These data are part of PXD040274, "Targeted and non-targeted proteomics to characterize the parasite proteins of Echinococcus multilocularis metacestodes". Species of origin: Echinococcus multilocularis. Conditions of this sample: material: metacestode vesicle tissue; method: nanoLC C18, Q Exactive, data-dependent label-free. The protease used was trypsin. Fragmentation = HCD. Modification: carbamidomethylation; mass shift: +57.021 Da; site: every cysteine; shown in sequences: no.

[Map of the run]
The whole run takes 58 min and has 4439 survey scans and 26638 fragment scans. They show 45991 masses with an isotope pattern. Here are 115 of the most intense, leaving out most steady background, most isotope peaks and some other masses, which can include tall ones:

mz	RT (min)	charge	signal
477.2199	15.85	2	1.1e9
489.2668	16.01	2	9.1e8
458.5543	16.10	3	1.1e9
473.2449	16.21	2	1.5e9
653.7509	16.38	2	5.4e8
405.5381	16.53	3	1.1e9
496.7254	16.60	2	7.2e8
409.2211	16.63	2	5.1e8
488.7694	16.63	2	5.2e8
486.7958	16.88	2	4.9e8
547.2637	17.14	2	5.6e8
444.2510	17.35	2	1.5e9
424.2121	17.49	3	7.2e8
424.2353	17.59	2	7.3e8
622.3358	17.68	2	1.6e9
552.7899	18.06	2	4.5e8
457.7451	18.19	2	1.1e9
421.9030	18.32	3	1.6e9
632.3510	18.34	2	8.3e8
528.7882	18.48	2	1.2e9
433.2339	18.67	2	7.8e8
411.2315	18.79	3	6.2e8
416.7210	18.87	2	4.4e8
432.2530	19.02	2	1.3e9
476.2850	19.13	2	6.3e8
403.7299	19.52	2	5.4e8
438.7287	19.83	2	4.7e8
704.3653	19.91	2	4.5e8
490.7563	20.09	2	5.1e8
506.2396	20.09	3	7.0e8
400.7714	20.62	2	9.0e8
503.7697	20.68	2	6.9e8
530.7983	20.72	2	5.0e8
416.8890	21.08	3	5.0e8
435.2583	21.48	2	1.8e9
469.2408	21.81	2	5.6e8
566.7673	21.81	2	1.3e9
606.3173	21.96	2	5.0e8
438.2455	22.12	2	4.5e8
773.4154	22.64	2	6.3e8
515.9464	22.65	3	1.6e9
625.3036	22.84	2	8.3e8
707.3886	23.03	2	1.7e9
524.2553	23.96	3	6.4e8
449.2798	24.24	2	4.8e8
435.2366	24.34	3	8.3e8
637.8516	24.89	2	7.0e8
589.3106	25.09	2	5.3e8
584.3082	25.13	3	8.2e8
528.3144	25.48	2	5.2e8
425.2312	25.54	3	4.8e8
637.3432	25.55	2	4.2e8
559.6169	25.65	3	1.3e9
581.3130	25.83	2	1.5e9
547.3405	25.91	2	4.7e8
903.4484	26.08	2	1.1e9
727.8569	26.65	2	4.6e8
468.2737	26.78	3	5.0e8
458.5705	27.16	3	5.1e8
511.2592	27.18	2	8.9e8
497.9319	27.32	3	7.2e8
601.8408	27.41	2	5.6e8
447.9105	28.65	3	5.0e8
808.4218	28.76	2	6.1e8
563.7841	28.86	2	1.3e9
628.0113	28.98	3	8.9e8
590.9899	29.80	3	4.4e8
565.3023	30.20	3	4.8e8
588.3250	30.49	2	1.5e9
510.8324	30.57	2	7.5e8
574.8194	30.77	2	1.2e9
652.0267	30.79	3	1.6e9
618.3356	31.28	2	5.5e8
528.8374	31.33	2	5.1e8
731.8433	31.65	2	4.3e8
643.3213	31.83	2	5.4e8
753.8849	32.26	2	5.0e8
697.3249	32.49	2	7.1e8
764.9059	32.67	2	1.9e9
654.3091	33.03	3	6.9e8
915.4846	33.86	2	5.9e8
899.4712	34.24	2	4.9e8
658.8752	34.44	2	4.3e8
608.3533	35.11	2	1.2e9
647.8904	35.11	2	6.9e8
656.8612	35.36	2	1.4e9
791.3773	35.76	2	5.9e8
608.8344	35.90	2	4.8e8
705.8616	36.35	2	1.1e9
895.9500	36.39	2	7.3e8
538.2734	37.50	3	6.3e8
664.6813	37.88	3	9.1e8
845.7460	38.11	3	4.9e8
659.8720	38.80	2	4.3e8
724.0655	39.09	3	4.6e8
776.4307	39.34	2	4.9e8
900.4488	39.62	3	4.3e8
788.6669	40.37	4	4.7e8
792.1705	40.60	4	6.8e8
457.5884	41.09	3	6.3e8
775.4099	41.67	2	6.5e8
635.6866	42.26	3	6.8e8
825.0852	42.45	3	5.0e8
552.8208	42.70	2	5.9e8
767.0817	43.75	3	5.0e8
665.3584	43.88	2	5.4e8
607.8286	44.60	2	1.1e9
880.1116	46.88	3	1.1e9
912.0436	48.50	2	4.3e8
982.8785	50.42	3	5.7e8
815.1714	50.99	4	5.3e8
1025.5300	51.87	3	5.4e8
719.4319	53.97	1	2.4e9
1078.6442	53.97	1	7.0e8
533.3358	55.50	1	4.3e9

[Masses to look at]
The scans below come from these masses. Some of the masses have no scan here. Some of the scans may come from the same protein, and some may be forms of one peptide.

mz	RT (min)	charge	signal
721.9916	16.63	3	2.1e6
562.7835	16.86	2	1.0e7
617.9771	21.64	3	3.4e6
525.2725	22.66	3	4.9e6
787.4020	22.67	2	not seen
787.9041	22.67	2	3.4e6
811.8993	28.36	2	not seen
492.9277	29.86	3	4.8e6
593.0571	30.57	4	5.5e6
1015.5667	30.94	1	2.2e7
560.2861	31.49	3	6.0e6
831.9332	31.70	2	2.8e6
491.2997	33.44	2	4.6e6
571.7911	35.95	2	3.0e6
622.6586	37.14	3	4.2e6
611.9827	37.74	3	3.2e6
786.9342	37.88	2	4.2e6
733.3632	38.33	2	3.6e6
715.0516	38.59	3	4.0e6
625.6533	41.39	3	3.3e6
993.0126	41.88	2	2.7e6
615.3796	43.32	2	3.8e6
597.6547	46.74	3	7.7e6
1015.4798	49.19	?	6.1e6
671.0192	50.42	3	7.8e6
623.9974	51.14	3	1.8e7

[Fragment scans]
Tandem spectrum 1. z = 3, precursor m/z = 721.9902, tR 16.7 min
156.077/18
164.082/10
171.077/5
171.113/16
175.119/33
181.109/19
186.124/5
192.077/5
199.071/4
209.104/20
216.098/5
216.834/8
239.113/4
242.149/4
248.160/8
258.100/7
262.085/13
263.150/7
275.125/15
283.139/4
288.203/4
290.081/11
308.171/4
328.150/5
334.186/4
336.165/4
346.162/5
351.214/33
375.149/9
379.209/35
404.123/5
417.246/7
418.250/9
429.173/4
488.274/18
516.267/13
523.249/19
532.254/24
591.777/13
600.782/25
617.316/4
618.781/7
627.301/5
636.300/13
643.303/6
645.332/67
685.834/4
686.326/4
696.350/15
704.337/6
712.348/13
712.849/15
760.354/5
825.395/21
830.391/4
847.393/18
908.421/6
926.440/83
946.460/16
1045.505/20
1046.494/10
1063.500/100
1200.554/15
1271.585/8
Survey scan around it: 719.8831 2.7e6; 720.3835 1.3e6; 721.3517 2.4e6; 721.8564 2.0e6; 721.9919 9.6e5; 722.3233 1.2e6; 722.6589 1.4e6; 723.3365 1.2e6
Peaks accounted for:
175.12	y1 +R
645.33	y6
760.35	y7 +D
847.39	y8 +S
946.46	y9 +V
290.08	b2 +CE
404.12	b3 +N
262.09	a2
Best hit: CENTNAEDGKVVSDPSGQTR
Reliability: 0.90
Likely interfering peptide: AVAHHTECTFIR/2 at m/z 721.35, with b2 171.11, b3 242.15, y2 288.20, b4 379.21, b5 516.27, b6 617.32, y5 696.35, y6 825.40, y7 926.44, y8 1063.50, y9 1200.55

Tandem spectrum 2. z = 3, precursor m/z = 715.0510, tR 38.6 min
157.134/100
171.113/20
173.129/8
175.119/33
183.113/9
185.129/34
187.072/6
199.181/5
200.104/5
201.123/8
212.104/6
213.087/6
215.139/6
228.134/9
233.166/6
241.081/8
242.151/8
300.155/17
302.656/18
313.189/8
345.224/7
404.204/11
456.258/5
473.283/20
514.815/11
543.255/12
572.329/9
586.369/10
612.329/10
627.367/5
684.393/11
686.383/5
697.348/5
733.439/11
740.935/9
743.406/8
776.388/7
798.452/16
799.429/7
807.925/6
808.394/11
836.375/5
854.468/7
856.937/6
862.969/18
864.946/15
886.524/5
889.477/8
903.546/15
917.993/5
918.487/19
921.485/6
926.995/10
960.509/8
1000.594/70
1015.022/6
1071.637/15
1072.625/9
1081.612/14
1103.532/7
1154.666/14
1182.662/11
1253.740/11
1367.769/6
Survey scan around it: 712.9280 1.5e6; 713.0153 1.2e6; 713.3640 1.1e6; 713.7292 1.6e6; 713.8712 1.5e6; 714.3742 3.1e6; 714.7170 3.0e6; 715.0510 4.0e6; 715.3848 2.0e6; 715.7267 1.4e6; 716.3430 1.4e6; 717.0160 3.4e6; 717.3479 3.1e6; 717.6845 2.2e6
Peaks accounted for:
175.12	y1 +R
514.82	y9++
572.33	y10++ +D
686.38	y12++ +LD
743.41	y13++ +N
807.93	y14++ +E
864.95	y15++ +N
921.49	y16++ +I
171.11	b2 +LG
300.16	b3 +E
Best hit: LGEINENLDDASLLAEIRR via the M+2 peak
Reliability: 0.99

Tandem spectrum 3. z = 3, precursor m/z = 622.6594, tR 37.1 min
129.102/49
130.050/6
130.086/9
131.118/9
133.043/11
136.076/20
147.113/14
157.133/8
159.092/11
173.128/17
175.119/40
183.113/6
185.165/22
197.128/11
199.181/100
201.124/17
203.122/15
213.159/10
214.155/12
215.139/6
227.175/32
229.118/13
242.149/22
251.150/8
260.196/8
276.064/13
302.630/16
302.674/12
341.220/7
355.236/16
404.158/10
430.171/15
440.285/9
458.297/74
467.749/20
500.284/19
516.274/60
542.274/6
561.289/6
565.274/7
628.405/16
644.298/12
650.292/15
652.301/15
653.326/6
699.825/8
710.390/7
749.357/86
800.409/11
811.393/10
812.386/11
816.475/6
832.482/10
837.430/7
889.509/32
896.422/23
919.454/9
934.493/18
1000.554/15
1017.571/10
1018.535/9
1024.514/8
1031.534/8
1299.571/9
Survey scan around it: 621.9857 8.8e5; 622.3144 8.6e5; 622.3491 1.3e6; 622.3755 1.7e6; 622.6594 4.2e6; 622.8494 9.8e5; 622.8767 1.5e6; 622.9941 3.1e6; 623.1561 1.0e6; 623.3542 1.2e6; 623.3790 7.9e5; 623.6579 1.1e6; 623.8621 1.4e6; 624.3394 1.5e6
Peaks accounted for:
175.12	y1 +R
565.27	y4 +FQD
652.30	y5 +S
749.36	y6 +P
896.42	y7 +F
1024.51	y8 +K
1299.57	y10 +CD
650.29	y10++
699.83	y11++ +V
227.18	b2 +LL
355.24	b3 +Q
811.39	y13-H2O++
710.39	b6-NH3
837.43	b14-H2O++
199.18	a2
341.22	QLV internal
404.16	CDK internal
133.04	immonium C(cam)
Best hit: LLQLVCDKFPSFQDR
Reliability: 0.99

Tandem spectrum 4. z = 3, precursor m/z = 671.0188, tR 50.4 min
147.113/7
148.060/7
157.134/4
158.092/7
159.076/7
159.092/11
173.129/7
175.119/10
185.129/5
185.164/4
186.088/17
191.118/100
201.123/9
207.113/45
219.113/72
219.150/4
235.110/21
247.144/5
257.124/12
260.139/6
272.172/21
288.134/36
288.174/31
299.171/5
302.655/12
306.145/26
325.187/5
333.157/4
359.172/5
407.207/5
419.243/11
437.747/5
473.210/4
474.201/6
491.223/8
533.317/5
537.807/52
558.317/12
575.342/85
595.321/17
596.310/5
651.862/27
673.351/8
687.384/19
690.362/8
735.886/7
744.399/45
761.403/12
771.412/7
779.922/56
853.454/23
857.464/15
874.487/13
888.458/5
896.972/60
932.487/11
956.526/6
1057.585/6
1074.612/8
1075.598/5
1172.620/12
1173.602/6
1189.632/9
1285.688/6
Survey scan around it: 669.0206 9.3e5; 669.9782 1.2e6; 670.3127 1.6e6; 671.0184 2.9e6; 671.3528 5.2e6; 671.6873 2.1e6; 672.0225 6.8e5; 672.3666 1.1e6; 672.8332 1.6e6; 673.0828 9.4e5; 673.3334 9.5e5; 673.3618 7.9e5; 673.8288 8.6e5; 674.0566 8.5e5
Peaks accounted for:
175.12	y1 +R
272.17	y2 +P
575.34	y4 +FR
288.17	y4++
690.36	y5 +D
761.40	y6 +A
874.49	y7 +L
437.75	y7++
1074.61	y9 +TV
537.81	y9++
1189.63	y10 +D
595.32	y10++
651.86	y11++ +L
687.38	y12++ +A
744.40	y13++ +N
779.92	y14++ +A
853.45	y15++ +F
896.97	y16++ +S
932.49	y17++ +A
219.11	b2 +FA
306.15	b3 +S
158.09	y1-NH3
558.32	y4-NH3
857.46	y7-NH3
956.53	y8-NH3
1057.59	y9-NH3
1285.69	y11-NH3
735.89	y13-NH3++
771.41	y14-NH3++
888.46	y16-NH3++
288.13	b3-H2O
191.12	a2
157.13	AL-CO internal
159.08	AS internal
173.13	TV-CO internal
185.13	AL internal
186.09	AN internal
201.12	TV internal
207.11	SF-CO internal
235.11	SF internal
257.12	ANA internal
299.17	NAL internal
333.16	FAN internal
Best hit: FASFANALDTVLADFRPR
Reliability: 0.99

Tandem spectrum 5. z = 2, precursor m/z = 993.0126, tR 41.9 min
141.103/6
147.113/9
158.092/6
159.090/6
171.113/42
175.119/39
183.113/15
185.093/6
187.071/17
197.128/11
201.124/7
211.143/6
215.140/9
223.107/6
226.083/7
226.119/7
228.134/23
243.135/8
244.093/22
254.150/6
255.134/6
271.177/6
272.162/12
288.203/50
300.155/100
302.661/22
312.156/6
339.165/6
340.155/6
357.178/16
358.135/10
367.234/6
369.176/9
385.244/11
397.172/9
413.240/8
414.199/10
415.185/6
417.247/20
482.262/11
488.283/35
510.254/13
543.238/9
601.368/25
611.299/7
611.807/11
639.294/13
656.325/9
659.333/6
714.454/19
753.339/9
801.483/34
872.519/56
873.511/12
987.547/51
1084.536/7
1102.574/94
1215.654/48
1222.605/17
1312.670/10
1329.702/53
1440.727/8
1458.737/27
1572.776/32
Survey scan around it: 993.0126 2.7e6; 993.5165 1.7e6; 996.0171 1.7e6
Peaks accounted for:
175.12	y1 +R
288.20	y2 +I
417.25	y3 +E
488.28	y4 +A
601.37	y5 +L
714.45	y6 +L
801.48	y7 +S
872.52	y8 +A
987.55	y9 +D
1102.57	y10 +D
1215.65	y11 +L
1329.70	y12 +N
1458.74	y13 +E
1572.78	y14 +N
171.11	b2 +LG
300.16	b3 +E
413.24	b4 +I
656.33	b6 +NE
158.09	y1-NH3
271.18	y2-NH3
1312.67	y12-NH3
1440.73	y13-H2O
510.25	b5-NH3
639.29	b6-NH3
753.34	b7-NH3
272.16	a3
385.24	a4
183.11	SL-H2O internal
187.07	GE internal
201.12	SL internal
215.14	EI-CO internal
226.08	NE-H2O internal
228.13	IN internal
243.14	EI internal
244.09	NE internal
339.17	EIN-H2O internal
357.18	EIN internal
358.14	NEN internal
414.20	GEIN internal
415.19	LDDA internal
Best hit: LGEINENLDDASLLAEIR
Reliability: 0.99

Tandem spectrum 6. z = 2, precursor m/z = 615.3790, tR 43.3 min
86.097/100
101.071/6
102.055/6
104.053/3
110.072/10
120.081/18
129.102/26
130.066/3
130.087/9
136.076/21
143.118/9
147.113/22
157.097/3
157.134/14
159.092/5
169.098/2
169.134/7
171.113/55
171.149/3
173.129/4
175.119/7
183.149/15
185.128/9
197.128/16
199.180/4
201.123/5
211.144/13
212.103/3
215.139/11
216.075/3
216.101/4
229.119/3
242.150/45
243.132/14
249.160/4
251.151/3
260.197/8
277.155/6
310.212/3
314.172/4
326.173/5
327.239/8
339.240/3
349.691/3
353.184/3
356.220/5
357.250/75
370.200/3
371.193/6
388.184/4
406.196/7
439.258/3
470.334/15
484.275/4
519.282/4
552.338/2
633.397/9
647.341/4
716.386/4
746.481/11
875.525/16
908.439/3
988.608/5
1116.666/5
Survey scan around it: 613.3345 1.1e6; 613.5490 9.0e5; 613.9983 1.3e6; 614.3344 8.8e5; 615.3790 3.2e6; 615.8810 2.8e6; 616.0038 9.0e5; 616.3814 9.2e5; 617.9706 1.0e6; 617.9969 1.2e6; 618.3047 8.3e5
Peaks accounted for:
147.11	y1 +K
260.20	y2 +L
357.25	y3 +P
470.33	y4 +L
633.40	y5 +Y
746.48	y6 +L
875.53	y7 +E
988.61	y8 +L
1116.67	y10 +GA
171.11	b2 +LG
242.15	b3 +A
484.28	b5 +LE
129.10	y1-H2O
130.09	y1-NH3
339.24	y3-H2O
143.12	a2
157.13	AL-CO internal
183.15	LP-CO internal
185.13	AL internal
211.14	LP internal
215.14	LE-CO internal
243.13	LE internal
249.16	LY-CO internal
277.16	LY internal
314.17	ALE internal
356.22	LEL internal
371.19	GALE internal
388.18	ELY-H2O internal
406.20	ELY internal
519.28	LELY internal
86.10	immonium L/I
102.06	immonium E
136.08	immonium Y
Best hit: LGALELYLPLK
Reliability: 0.99

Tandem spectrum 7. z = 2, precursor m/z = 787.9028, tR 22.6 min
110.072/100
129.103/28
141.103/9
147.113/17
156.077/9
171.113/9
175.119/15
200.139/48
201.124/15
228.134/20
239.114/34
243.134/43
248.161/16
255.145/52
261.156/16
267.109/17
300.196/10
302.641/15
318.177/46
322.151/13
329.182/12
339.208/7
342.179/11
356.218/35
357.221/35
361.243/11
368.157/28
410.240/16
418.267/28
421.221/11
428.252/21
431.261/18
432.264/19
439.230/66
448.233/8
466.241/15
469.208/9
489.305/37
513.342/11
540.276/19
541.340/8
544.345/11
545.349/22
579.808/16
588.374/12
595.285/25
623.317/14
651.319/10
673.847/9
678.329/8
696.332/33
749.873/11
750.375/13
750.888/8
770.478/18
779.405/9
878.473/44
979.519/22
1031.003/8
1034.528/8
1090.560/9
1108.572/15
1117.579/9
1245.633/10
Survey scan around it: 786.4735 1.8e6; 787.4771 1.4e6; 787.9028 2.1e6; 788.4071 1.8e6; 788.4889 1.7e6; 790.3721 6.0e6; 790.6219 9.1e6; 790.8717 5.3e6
Peaks accounted for:
255.15	y2 +HV
342.18	y3 +S
439.23	y4 +P
540.28	y5 +T
878.47	y8 +PLQ
979.52	y9 +T
1108.57	y10 +E
1245.63	y11 +H
623.32	y11++
673.85	y12++ +T
228.13	b2 +NI
329.18	b3 +T
466.24	b4 +H
595.29	b5 +E
696.33	b6 +T
1034.53	b9 +PLQ
421.22	y4-H2O
1090.56	y10-H2O
448.23	b4-H2O
678.33	b6-H2O
200.14	a2
239.11	TH internal
267.11	HE internal
322.15	PSH internal
368.16	THE internal
469.21	THET internal
110.07	immonium H
Best hit: NITHETPLQTPSHV via the M+1 peak
Reliability: 0.99

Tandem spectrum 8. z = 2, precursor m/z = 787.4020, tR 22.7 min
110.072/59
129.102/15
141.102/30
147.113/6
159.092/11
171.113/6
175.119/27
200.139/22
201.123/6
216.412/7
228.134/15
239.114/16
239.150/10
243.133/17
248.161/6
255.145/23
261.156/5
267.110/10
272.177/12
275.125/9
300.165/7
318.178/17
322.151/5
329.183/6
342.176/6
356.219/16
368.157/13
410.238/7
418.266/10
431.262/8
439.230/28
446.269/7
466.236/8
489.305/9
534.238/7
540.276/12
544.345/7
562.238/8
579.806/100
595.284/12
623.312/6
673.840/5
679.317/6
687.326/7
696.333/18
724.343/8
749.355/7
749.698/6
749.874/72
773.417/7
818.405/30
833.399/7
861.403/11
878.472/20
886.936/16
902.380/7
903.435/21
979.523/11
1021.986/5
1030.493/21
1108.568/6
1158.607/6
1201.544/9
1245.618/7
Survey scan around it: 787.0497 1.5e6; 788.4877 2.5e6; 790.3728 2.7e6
Peaks accounted for:
255.15	y2 +HV
342.18	y3 +S
439.23	y4 +P
540.28	y5 +T
878.47	y8 +PLQ
979.52	y9 +T
1108.57	y10 +E
1245.62	y11 +H
623.31	y11++
673.84	y12++ +T
228.13	b2 +NI
329.18	b3 +T
466.24	b4 +H
595.28	b5 +E
696.33	b6 +T
200.14	a2
322.15	PSH internal
368.16	THE internal
110.07	immonium H
Best hit: NITHETPLQTPSHV
Reliability: 0.99
Likely interfering peptide: LWGTEHHPQDVRPACEASLR/3 at m/z 787.05, with y1 175.12, y4 446.27, b6 724.34, b7 861.40, y8 903.44, y10 1158.61, b10 1201.54

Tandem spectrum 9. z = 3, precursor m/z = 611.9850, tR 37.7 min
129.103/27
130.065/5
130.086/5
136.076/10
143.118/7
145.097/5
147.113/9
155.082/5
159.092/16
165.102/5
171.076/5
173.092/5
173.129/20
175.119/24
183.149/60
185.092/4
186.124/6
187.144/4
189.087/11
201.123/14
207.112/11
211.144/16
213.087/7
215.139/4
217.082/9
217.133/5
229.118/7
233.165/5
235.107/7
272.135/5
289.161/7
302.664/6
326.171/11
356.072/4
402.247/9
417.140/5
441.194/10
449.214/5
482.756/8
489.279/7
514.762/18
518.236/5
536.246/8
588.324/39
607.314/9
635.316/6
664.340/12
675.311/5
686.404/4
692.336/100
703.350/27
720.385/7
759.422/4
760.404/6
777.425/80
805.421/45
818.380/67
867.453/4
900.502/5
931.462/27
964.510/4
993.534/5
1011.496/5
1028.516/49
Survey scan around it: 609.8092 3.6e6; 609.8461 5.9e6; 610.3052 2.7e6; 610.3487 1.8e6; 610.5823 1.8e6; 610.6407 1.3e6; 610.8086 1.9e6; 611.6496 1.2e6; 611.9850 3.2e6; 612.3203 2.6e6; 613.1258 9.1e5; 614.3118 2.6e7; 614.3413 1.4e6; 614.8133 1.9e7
Peaks accounted for:
175.12	y1 +R
289.16	y2 +N
402.25	y3 +I
588.32	y4 +W
703.35	y5 +D
818.38	y6 +D
931.46	y7 +I
1028.52	y8 +P
514.76	y8++
449.21	b3 +RYE
536.25	b4 +S
635.32	b5 +V
692.34	b6 +G
805.42	b7 +I
272.14	y2-NH3
1011.50	y8-NH3
518.24	b4-H2O
675.31	b6-NH3
664.34	a6
777.43	a7
183.15	IP-CO internal
189.09	ES-CO internal
201.12	ID-CO internal
211.14	IP internal
217.08	ES internal
229.12	ID internal
326.17	PID internal
417.14	DDW internal
136.08	immonium Y
159.09	immonium W
Best hit: RYESVGIPIDDWINR via the M+1 peak
Reliability: 0.99

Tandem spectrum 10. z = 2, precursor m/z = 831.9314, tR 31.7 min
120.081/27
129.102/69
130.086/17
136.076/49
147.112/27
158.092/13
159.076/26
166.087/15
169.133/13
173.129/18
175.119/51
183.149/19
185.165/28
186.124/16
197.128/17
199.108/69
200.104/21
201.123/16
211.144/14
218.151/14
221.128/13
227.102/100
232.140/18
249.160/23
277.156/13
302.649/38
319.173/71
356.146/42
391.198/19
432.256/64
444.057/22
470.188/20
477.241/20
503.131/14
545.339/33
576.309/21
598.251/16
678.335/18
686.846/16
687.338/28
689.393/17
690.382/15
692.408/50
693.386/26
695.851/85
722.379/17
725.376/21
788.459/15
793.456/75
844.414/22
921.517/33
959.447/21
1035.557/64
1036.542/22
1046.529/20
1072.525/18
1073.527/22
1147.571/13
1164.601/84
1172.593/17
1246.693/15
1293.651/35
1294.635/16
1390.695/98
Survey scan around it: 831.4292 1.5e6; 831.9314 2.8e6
Peaks accounted for:
175.12	y1 +R
232.14	y2 +G
319.17	y3 +S
432.26	y4 +I
545.34	y5 +I
692.41	y6 +F
793.46	y7 +T
921.52	y8 +Q
1035.56	y9 +N
1164.60	y10 +E
1293.65	y11 +E
1390.70	y12 +P
695.85	y12++
159.08	b2 +TG
158.09	y1-NH3
1147.57	y10-NH3
686.85	y12-H2O++
687.34	y12-NH3++
173.13	IS-CO internal
183.15	IP-CO internal
199.11	PE-CO internal
201.12	IS internal
211.14	IP internal
227.10	PE internal
356.15	PEE internal
470.19	PEEN internal
598.25	PEENQ internal
120.08	immonium F
Best hit: TGIPEENQTFIISGR via the M+1 peak
Reliability: 0.99

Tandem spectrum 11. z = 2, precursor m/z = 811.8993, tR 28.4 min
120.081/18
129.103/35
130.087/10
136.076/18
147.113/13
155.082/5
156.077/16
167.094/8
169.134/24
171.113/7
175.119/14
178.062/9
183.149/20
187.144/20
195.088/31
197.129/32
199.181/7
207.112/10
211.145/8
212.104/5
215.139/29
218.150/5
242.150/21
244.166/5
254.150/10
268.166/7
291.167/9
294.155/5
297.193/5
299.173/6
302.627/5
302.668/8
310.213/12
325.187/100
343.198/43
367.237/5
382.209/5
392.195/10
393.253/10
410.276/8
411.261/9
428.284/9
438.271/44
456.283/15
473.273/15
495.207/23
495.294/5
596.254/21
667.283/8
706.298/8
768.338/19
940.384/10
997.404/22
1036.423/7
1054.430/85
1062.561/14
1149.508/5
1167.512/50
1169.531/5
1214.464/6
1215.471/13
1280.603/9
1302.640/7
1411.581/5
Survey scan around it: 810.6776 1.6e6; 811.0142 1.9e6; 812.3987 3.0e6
Peaks accounted for:
175.12	y1 +R
1167.51	y9
1280.60	y10 +I
242.15	b2 +IQ
343.20	b3 +T
456.28	b4 +I
1149.51	y9-H2O
325.19	b3-H2O
438.27	b4-H2O
120.08	immonium F
Best hit: IQTIM(+15.99)ESFSFTFR
Reliability: 0.60
Lower-ranked matches: another sequence or form, probability 0.40

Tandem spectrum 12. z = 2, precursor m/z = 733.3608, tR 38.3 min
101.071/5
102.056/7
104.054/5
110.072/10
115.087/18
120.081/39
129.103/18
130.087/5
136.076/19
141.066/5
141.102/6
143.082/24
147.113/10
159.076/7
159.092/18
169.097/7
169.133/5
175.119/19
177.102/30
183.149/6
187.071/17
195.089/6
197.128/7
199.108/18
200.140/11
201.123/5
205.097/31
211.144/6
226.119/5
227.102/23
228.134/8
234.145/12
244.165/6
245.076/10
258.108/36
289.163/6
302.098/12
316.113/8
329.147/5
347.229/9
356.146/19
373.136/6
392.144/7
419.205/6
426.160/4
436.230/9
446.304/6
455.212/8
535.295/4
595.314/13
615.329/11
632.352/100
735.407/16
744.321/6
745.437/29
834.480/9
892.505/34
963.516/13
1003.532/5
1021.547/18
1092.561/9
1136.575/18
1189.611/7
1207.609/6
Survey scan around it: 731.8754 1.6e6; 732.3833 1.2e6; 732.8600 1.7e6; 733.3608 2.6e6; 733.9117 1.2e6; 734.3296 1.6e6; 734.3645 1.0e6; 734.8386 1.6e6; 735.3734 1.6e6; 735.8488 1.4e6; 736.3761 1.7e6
Peaks accounted for:
175.12	y1 +R
289.16	y2 +N
436.23	y3 +F
535.30	y4 +V
632.35	y5 +P
745.44	y6 +L
892.51	y7 +F
1021.55	y8 +E
1136.58	y9 +D
1207.61	y10 +A
143.08	b2 +AA
258.11	b3 +D
329.15	b4 +A
419.21	y3-NH3
615.33	y5-NH3
1003.53	y8-H2O
1189.61	y10-H2O
426.16	b5-H2O
115.09	a2
159.08	AD-CO internal
169.13	PV-CO internal
183.15	LP-CO internal
187.07	AD internal
197.13	PV internal
211.14	LP internal
245.08	DE internal
302.10	DAD internal
316.11	ADE internal
373.14	ADAD internal
392.14	DEF internal
102.06	immonium E
120.08	immonium F
Best hit: AADADEFLPVFNR via the M+1 peak
Reliability: 0.99

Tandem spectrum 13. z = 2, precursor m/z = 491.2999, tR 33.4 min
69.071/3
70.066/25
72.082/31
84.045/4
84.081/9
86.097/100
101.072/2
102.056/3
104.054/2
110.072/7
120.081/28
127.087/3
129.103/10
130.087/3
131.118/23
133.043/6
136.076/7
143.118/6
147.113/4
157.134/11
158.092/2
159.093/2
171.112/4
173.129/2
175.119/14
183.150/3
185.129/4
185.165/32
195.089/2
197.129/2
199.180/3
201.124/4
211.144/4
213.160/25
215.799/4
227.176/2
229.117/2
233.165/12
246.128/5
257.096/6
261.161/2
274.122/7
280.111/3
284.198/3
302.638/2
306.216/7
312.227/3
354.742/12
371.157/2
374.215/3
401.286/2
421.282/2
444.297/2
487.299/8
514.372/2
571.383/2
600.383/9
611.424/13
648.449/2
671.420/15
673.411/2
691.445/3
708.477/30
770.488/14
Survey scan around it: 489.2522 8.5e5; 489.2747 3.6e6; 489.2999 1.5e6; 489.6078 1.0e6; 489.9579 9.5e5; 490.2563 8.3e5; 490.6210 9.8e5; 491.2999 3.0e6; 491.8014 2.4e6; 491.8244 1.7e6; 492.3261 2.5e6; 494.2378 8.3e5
Peaks accounted for:
175.12	y1 +R
401.29	y3 +LL
514.37	y4 +L
611.42	y5 +P
306.22	y5++
708.48	y6 +P
354.74	y6++
274.12	b2 +IC
158.09	y1-NH3
691.45	y6-NH3
246.13	a2
421.28	PPLL internal
70.07	immonium P
86.10	immonium L/I
133.04	immonium C(cam)
Best hit: ICPPLLLR
Reliability: 0.99
Likely interfering peptide: VLVAILQAR/2 at m/z 491.82, with b2 213.16, b3 312.23, y3 374.22, y4 487.30, y5 600.38, y6 671.42, y7 770.49

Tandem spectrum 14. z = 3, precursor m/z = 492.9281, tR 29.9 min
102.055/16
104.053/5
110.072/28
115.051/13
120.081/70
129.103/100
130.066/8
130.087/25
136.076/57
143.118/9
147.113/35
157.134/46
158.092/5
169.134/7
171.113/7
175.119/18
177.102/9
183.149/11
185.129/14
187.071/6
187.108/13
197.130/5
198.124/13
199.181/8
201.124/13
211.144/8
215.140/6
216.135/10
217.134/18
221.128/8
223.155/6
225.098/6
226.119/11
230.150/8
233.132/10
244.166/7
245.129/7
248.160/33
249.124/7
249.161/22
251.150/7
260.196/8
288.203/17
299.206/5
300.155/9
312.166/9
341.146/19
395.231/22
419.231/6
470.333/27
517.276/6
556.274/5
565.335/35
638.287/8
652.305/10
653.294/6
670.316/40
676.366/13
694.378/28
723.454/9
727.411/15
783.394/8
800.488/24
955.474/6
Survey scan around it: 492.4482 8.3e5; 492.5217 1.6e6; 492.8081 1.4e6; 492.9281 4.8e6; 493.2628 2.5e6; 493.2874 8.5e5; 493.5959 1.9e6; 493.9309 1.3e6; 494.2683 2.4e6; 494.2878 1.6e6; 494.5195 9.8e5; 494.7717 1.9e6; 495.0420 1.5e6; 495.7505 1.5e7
Peaks accounted for:
147.11	y1 +K
129.10	y1-H2O
130.09	y1-NH3
201.12	y2-NH3
299.21	y3-H2O
312.17	b3-H2O
104.05	immonium M
120.08	immonium F
Best hit: NSKPFVCVPMVAK
Reliability: 0.60
Lower-ranked matches: another sequence or form, probability 0.40

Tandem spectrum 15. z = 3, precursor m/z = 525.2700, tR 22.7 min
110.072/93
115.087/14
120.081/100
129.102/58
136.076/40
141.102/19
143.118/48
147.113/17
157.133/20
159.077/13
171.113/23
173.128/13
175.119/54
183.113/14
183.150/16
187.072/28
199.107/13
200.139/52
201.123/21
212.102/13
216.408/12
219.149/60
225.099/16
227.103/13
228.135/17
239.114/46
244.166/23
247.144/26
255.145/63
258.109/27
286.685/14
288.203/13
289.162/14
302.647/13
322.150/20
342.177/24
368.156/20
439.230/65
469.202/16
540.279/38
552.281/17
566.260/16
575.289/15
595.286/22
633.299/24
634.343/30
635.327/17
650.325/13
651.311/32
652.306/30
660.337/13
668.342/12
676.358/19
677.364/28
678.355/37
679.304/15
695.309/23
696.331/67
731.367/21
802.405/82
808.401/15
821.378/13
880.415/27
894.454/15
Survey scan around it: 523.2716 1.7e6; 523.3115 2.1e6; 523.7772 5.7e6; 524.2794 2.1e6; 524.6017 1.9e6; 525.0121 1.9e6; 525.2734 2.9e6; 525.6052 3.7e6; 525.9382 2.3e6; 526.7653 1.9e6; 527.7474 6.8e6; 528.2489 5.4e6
Same neutral mass as scan 8, in a different charge state and at about the same time. Shared peaks include scan 8's b2, b5, b6, y2, y3, y4 and y5.
Peaks accounted for:
255.15	y2 +HV
342.18	y3 +S
439.23	y4 +P
540.28	y5 +T
668.34	y6 +Q
228.14	b2 +NI
595.29	b5 +THE
696.33	b6 +T
660.34	b12++
650.33	y6-H2O
651.31	y6-NH3
679.30	b6-NH3
200.14	a2
322.15	PSH internal
368.16	THE internal
469.20	THET internal
110.07	immonium H
Best hit: NITHETPLQTPSHV
Reliability: 0.99

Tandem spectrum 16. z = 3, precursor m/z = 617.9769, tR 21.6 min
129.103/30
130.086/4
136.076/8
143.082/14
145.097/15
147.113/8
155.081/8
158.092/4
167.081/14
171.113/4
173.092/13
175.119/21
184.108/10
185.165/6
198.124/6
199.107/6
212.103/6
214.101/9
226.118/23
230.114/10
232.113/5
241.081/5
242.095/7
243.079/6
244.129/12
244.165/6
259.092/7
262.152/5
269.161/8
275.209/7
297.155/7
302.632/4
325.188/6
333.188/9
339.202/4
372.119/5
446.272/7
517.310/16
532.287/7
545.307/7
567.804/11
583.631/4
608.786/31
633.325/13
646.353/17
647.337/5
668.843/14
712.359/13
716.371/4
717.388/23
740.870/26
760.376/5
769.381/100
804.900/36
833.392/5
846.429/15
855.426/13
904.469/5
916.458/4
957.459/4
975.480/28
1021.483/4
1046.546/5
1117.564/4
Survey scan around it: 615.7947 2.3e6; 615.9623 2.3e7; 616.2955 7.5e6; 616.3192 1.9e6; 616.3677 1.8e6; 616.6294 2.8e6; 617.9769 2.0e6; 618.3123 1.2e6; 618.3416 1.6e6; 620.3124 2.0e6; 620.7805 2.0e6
Peaks accounted for:
175.12	y1 +R
262.15	y2 +S
545.31	y5 +PVS
532.29	y10++
567.80	y11++ +A
633.33	y12++ +M
668.84	y13++ +A
712.36	y14++ +S
740.87	y15++ +G
769.38	y16++ +G
804.90	y17++ +A
855.43	y18++ +T
143.08	b2 +AA
244.13	b3 +T
158.09	y1-NH3
904.47	y8-NH3
1046.55	y10-NH3
760.38	y16-H2O++
226.12	b3-H2O
297.16	b4-H2O
145.10	AT-CO internal
155.08	AT-H2O internal
173.09	AT internal
212.10	TAG-H2O internal
230.11	TAG internal
136.08	immonium Y
Best hit: AATAGGSAMAAAYGRPVSSR
Reliability: 0.99

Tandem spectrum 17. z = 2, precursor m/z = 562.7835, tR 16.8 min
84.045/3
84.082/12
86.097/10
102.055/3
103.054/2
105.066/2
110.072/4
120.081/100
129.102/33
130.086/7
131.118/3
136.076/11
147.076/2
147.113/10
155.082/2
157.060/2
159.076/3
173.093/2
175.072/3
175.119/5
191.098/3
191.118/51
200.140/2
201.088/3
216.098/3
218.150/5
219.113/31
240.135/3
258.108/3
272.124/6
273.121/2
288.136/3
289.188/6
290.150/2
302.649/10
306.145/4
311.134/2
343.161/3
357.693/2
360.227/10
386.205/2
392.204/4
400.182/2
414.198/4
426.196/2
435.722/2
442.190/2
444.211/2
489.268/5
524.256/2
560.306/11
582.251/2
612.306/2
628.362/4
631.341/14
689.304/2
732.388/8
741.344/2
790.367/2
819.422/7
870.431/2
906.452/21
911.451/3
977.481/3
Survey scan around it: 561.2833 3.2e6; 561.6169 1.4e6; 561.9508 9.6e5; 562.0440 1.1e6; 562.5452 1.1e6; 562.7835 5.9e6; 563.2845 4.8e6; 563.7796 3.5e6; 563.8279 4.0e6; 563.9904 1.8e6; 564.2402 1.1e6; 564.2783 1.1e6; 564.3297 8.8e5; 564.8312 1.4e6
Peaks accounted for:
147.11	y1 +K
218.15	y2 +A
289.19	y3 +A
360.23	y4 +A
489.27	y5 +E
560.31	y6 +A
631.34	y7 +A
732.39	y8 +T
819.42	y9 +S
906.45	y10 +S
219.11	b2 +FA
306.15	b3 +S
129.10	y1-H2O
130.09	y1-NH3
200.14	y2-H2O
357.69	y8-H2O++
288.14	b3-H2O
191.12	a2
147.08	SS-CO internal
155.08	TA-H2O internal
157.06	SS-H2O internal
159.08	AS internal
173.09	TA internal
175.07	SS internal
201.09	AE internal
272.12	AAE internal
343.16	AAEA internal
84.05	immonium E-H2O
84.08	immonium K-NH3
102.06	immonium E
120.08	immonium F
Best hit: FASSTAAEAAAK
Reliability: 0.99

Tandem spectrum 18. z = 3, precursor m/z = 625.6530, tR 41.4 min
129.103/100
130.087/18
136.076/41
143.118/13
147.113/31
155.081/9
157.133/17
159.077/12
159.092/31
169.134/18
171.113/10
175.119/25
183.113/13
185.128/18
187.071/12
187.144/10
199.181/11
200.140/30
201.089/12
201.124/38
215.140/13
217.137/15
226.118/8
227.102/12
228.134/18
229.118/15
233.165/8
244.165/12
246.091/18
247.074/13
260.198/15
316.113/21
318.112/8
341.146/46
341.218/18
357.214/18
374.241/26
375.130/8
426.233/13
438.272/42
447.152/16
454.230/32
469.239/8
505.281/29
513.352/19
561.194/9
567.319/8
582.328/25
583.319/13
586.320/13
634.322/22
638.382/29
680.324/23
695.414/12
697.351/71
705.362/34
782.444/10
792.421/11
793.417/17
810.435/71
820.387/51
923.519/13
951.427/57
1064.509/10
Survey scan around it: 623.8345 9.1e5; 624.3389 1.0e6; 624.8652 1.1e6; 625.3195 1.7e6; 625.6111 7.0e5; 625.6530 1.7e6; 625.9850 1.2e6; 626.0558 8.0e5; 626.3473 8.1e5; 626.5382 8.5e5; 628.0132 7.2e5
Peaks accounted for:
147.11	y1 +K
260.20	y2 +I
374.24	y3 +N
505.28	y4 +M
634.32	y5 +E
705.36	y6 +A
820.39	y7 +D
951.43	y8 +M
1064.51	y9 +L
229.12	b2 +DL
357.21	b3 +K
697.35	b6 +PEN
810.44	b7 +I
923.52	b8 +L
129.10	y1-H2O
130.09	y1-NH3
680.32	b6-NH3
792.42	b7-H2O
793.42	b7-NH3
201.12	a2
782.44	a7
159.08	DA-CO internal
187.07	DA internal
200.14	NI-CO internal
201.09	AE internal
227.10	PE internal
228.13	NI internal
246.09	MN internal
247.07	MD internal
316.11	DAE internal
318.11	MDA internal
341.15	PEN internal
341.22	NIL internal
375.13	EMN internal
447.15	MDAE internal
454.23	PENI internal
469.24	KPEN internal
Best hit: DLKPENILMDAEMNIK via the M+1 peak
Reliability: 0.99

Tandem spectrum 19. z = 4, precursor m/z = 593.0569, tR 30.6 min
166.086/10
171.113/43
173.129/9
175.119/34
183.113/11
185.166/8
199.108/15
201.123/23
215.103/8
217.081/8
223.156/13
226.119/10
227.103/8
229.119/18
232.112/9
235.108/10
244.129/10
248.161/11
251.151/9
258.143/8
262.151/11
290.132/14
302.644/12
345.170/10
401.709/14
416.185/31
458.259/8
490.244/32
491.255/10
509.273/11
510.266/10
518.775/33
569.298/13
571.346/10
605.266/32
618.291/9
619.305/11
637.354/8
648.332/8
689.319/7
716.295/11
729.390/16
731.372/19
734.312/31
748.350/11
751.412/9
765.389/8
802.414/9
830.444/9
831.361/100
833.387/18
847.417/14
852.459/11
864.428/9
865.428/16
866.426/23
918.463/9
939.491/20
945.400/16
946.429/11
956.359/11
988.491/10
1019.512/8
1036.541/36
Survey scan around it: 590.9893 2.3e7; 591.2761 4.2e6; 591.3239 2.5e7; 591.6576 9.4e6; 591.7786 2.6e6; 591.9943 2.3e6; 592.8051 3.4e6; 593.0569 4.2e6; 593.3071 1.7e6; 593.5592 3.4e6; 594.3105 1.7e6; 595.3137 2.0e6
Peaks accounted for:
248.16	y2 +TK
509.27	y4 +FN
751.41	y6 +NK
852.46	y7 +T
939.49	y8 +S
1036.54	y9 +P
518.78	y9++
569.30	y10++ +T
171.11	b2 +AV
918.46	b8
866.43	b16++
1019.51	y9-NH3
510.27	y9-NH3++
Best hit: AVLDFDKEVVDTPSTNKFNTK via the M+1 peak
Reliability: 0.99

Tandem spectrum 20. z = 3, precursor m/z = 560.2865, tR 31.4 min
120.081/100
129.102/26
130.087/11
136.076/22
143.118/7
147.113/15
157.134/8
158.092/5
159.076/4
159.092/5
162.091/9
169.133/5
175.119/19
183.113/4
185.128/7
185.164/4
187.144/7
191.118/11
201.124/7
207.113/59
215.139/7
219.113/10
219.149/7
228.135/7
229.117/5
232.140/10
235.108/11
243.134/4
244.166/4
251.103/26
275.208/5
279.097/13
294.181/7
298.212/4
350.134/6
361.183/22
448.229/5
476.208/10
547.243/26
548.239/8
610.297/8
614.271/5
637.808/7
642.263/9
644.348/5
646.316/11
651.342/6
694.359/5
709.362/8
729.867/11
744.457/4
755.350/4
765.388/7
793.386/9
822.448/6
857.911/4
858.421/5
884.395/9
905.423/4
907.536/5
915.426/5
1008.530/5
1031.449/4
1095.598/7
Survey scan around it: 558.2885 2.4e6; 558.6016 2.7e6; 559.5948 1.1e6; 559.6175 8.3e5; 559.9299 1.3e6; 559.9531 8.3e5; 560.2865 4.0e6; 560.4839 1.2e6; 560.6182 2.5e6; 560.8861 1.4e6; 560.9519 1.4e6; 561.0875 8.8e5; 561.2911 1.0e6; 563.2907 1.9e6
Peaks accounted for:
147.11	y1 +K
275.21	y2 +K
744.46	y6
907.54	y7 +Y
1095.60	y9 +ST
235.11	b2 +SF
350.13	b3 +D
129.10	y1-H2O
130.09	y1-NH3
207.11	a2
120.08	immonium F
136.08	immonium Y
Best hit: SFDYASTYEQVIKK
Reliability: 0.90
Likely interfering peptide: ALILVGGYGTR/2 at m/z 560.33, with y1 175.12, b2 185.13, b3 298.21, y6 610.30, y7 709.36, y8 822.45

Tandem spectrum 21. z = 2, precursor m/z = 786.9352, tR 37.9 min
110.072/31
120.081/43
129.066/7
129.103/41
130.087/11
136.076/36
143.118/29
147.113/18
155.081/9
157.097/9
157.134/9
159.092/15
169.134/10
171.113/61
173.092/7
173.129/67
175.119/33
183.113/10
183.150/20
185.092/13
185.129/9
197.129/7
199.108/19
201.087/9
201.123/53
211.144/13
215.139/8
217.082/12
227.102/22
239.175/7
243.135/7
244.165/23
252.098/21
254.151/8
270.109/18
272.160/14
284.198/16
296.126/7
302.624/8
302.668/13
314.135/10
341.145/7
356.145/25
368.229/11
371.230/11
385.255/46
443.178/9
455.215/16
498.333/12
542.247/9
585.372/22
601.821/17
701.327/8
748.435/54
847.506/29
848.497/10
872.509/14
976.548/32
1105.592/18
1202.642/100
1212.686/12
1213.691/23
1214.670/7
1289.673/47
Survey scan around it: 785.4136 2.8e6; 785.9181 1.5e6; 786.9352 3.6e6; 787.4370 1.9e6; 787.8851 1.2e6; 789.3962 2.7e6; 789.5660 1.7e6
Peaks accounted for:
175.12	y1 +R
385.26	y3 +PI
585.37	y5 +SI
748.44	y6 +Y
847.51	y7 +V
976.55	y8 +E
1105.59	y9 +E
1202.64	y10 +P
601.82	y10++
1289.67	y11 +S
171.11	b2 +VA
284.20	b3 +I
371.23	b4 +S
368.23	y3-NH3
143.12	a2
157.10	SP-CO internal
157.13	AI-CO internal
173.13	IS-CO internal
183.11	IS-H2O internal
183.15	IP-CO internal
185.09	SP internal
185.13	AI internal
199.11	PE-CO internal
201.12	IS internal
211.14	IP internal
227.10	PE internal
254.15	AIS-H2O internal
272.16	AIS internal
296.13	SPE-H2O internal
314.14	SPE internal
356.15	PEE internal
443.18	SPEE internal
455.22	PEEV internal
136.08	immonium Y
Best hit: VAISPEEVYSIPIR
Reliability: 0.99

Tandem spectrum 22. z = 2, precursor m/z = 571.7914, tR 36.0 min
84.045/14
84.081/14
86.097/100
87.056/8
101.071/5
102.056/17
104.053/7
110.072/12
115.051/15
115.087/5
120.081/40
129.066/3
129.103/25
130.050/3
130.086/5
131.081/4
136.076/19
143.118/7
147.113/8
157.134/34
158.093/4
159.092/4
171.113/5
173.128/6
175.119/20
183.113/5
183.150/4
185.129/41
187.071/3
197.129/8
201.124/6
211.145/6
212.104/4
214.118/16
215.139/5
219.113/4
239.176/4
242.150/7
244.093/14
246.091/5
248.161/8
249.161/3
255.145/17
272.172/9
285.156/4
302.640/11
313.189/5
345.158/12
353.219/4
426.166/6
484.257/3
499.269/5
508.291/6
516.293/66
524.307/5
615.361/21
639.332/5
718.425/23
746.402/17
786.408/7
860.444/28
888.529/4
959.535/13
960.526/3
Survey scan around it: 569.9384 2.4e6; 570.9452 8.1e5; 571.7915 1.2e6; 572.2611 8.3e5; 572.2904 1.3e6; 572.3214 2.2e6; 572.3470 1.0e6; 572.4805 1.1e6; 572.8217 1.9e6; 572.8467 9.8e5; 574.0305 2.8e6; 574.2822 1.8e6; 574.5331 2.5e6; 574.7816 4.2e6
Peaks accounted for:
147.11	y1 +K
248.16	y2 +T
524.31	y4 +YL
639.33	y5 +D
786.41	y6 +F
115.05	b2 +GG
244.09	b3 +E
129.10	y1-H2O
130.09	y1-NH3
87.06	a2
426.17	FDY internal
84.05	immonium E-H2O
84.08	immonium K-NH3
86.10	immonium L/I
102.06	immonium E
120.08	immonium F
136.08	immonium Y
Best hit: GGELFDYLTK
Reliability: 0.99

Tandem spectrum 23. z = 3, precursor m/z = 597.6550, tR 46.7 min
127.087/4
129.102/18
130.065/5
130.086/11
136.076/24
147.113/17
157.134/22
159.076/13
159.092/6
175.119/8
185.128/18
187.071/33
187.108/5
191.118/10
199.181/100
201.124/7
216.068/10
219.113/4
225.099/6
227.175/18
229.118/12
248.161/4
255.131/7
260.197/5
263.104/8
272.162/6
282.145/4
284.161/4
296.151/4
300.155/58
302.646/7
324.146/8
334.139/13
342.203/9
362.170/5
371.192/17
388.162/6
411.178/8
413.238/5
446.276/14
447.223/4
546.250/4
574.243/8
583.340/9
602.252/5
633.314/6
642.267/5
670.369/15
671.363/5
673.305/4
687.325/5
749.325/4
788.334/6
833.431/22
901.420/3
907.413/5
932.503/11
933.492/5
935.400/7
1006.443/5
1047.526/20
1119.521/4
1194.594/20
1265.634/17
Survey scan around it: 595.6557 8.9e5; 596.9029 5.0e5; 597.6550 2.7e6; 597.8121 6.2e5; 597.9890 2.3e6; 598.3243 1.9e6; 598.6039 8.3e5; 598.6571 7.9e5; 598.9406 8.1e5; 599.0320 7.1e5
Peaks accounted for:
147.11	y1 +K
260.20	y2 +I
446.28	y3 +W
583.34	y4 +H
670.37	y5 +S
833.43	y6 +Y
932.50	y7 +V
1047.53	y8 +D
1194.59	y9 +F
1265.63	y10 +A
633.31	y10++
227.18	b2 +LI
342.20	b3 +D
413.24	b4 +A
129.10	y1-H2O
130.09	y1-NH3
199.18	a2
157.13	AL-CO internal
159.08	DA-CO internal
185.13	AL internal
187.07	DA internal
191.12	AF-CO internal
201.12	ID-CO internal
219.11	AF internal
225.10	SH internal
229.12	ID internal
263.10	FD internal
296.15	HW-CO internal
300.16	IDA internal
324.15	HW internal
334.14	AFD internal
362.17	FDV internal
371.19	DALA internal
388.16	YSH internal
411.18	SHW internal
447.22	LAFD internal
574.24	YSHW internal
136.08	immonium Y
159.09	immonium W
Best hit: LIDALAFDVYSHWIK
Reliability: 0.99

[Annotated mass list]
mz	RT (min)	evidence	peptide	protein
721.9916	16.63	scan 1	CENTNAEDGKVVSDPSGQTR	NAChR subunit ShAR1 beta2 (A0A068YB59)
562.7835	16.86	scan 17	FASSTAAEAAAK	NAChR subunit ShAR1 beta2 (A0A068YB59)
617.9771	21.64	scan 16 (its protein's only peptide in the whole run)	AATAGGSAMAAAYGRPVSSR	RNA binding protein 39 (A0A068YH46) (rests on one peptide)
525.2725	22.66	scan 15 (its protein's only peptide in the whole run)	NITHETPLQTPSHV	Protein-serine/threonine kinase (A0A087VZB0) (rests on one peptide)
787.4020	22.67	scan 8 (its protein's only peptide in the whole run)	NITHETPLQTPSHV	Protein-serine/threonine kinase (A0A087VZB0) (rests on one peptide)
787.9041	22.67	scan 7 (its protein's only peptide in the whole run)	NITHETPLQTPSHV via the M+1 peak	Protein-serine/threonine kinase (A0A087VZB0) (rests on one peptide)
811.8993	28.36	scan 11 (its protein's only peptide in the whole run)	IQTIM(+15.99)ESFSFTFR (uncertain)	HORMA domain containing protein 2 (A0A087W072), if the peptide is right (rests on one peptide)
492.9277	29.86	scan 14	NSKPFVCVPMVAK (uncertain)	Peregrin (A0A068YBE1), if the peptide is right
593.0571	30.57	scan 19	AVLDFDKEVVDTPSTNKFNTK via the M+1 peak	phosphorylase kinase (A0A068YEL2)
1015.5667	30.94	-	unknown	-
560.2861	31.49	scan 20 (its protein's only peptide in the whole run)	SFDYASTYEQVIKK	Chitinase domain-containing protein 1 (A0A068Y9H6) (rests on one peptide)
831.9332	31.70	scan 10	TGIPEENQTFIISGR via the M+1 peak	UBiQuitin family member ubq 1 (A0A068YLQ7)
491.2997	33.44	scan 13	ICPPLLLR	NAChR subunit ShAR1 beta2 (A0A068YB59)
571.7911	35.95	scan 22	GGELFDYLTK	phosphorylase kinase (A0A068YEL2)
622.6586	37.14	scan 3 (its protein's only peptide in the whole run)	LLQLVCDKFPSFQDR	Queuosine 5'-phosphate N-glycosylase/hydrolase (A0A087VY54) (rests on one peptide)
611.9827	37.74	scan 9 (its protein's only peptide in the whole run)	RYESVGIPIDDWINR via the M+1 peak	Protein-serine/threonine kinase (A0A087VZB0) (rests on one peptide)
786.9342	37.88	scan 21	VAISPEEVYSIPIR	UBiQuitin family member ubq 1 (A0A068YLQ7)
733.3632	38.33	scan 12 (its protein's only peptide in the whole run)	AADADEFLPVFNR via the M+1 peak	Protein-serine/threonine kinase (A0A087VZB0) (rests on one peptide)
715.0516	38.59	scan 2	LGEINENLDDASLLAEIRR via the M+2 peak	NAChR subunit ShAR1 beta2 (A0A068YB59)
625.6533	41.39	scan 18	DLKPENILMDAEMNIK via the M+1 peak	phosphorylase kinase (A0A068YEL2)
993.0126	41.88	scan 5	LGEINENLDDASLLAEIR	NAChR subunit ShAR1 beta2 (A0A068YB59)
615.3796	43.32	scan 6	LGALELYLPLK	UBiQuitin family member ubq 1 (A0A068YLQ7)
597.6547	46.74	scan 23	LIDALAFDVYSHWIK	phosphorylase kinase (A0A068YEL2)
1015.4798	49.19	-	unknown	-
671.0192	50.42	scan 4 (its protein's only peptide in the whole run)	FASFANALDTVLADFRPR	Zinc finger MYM type protein 3 (A0A087VZQ0) (rests on one peptide)
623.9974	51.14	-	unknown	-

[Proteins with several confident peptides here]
- Scans 1, 2, 5, 13 and 17: 5 peptides of NAChR subunit ShAR1 beta2 (EmuJ_000707900, A0A068YB59). These scans cover residues 61-79, 97-104, 128-139 and 295-314 of its 376 residues.
- Scans 6, 10 and 21: 3 peptides of UBiQuitin family member ubq 1 (EmuJ_001086700, A0A068YLQ7). These scans cover residues 64-74, 83-96 and 217-231 of its 346 residues.
- Scans 7, 8, 9, 12 and 15: 3 peptides of Protein-serine/threonine kinase (EmuJ_000136800, A0A087VZB0). These scans cover residues 277-289 and 294-322 of its 322 residues.
- Scans 18, 19, 22 and 23: 4 peptides of phosphorylase kinase (EmuJ_001095600, A0A068YEL2). These scans cover residues 2-22, 108-117, 149-164 and 346-360 of its 412 residues.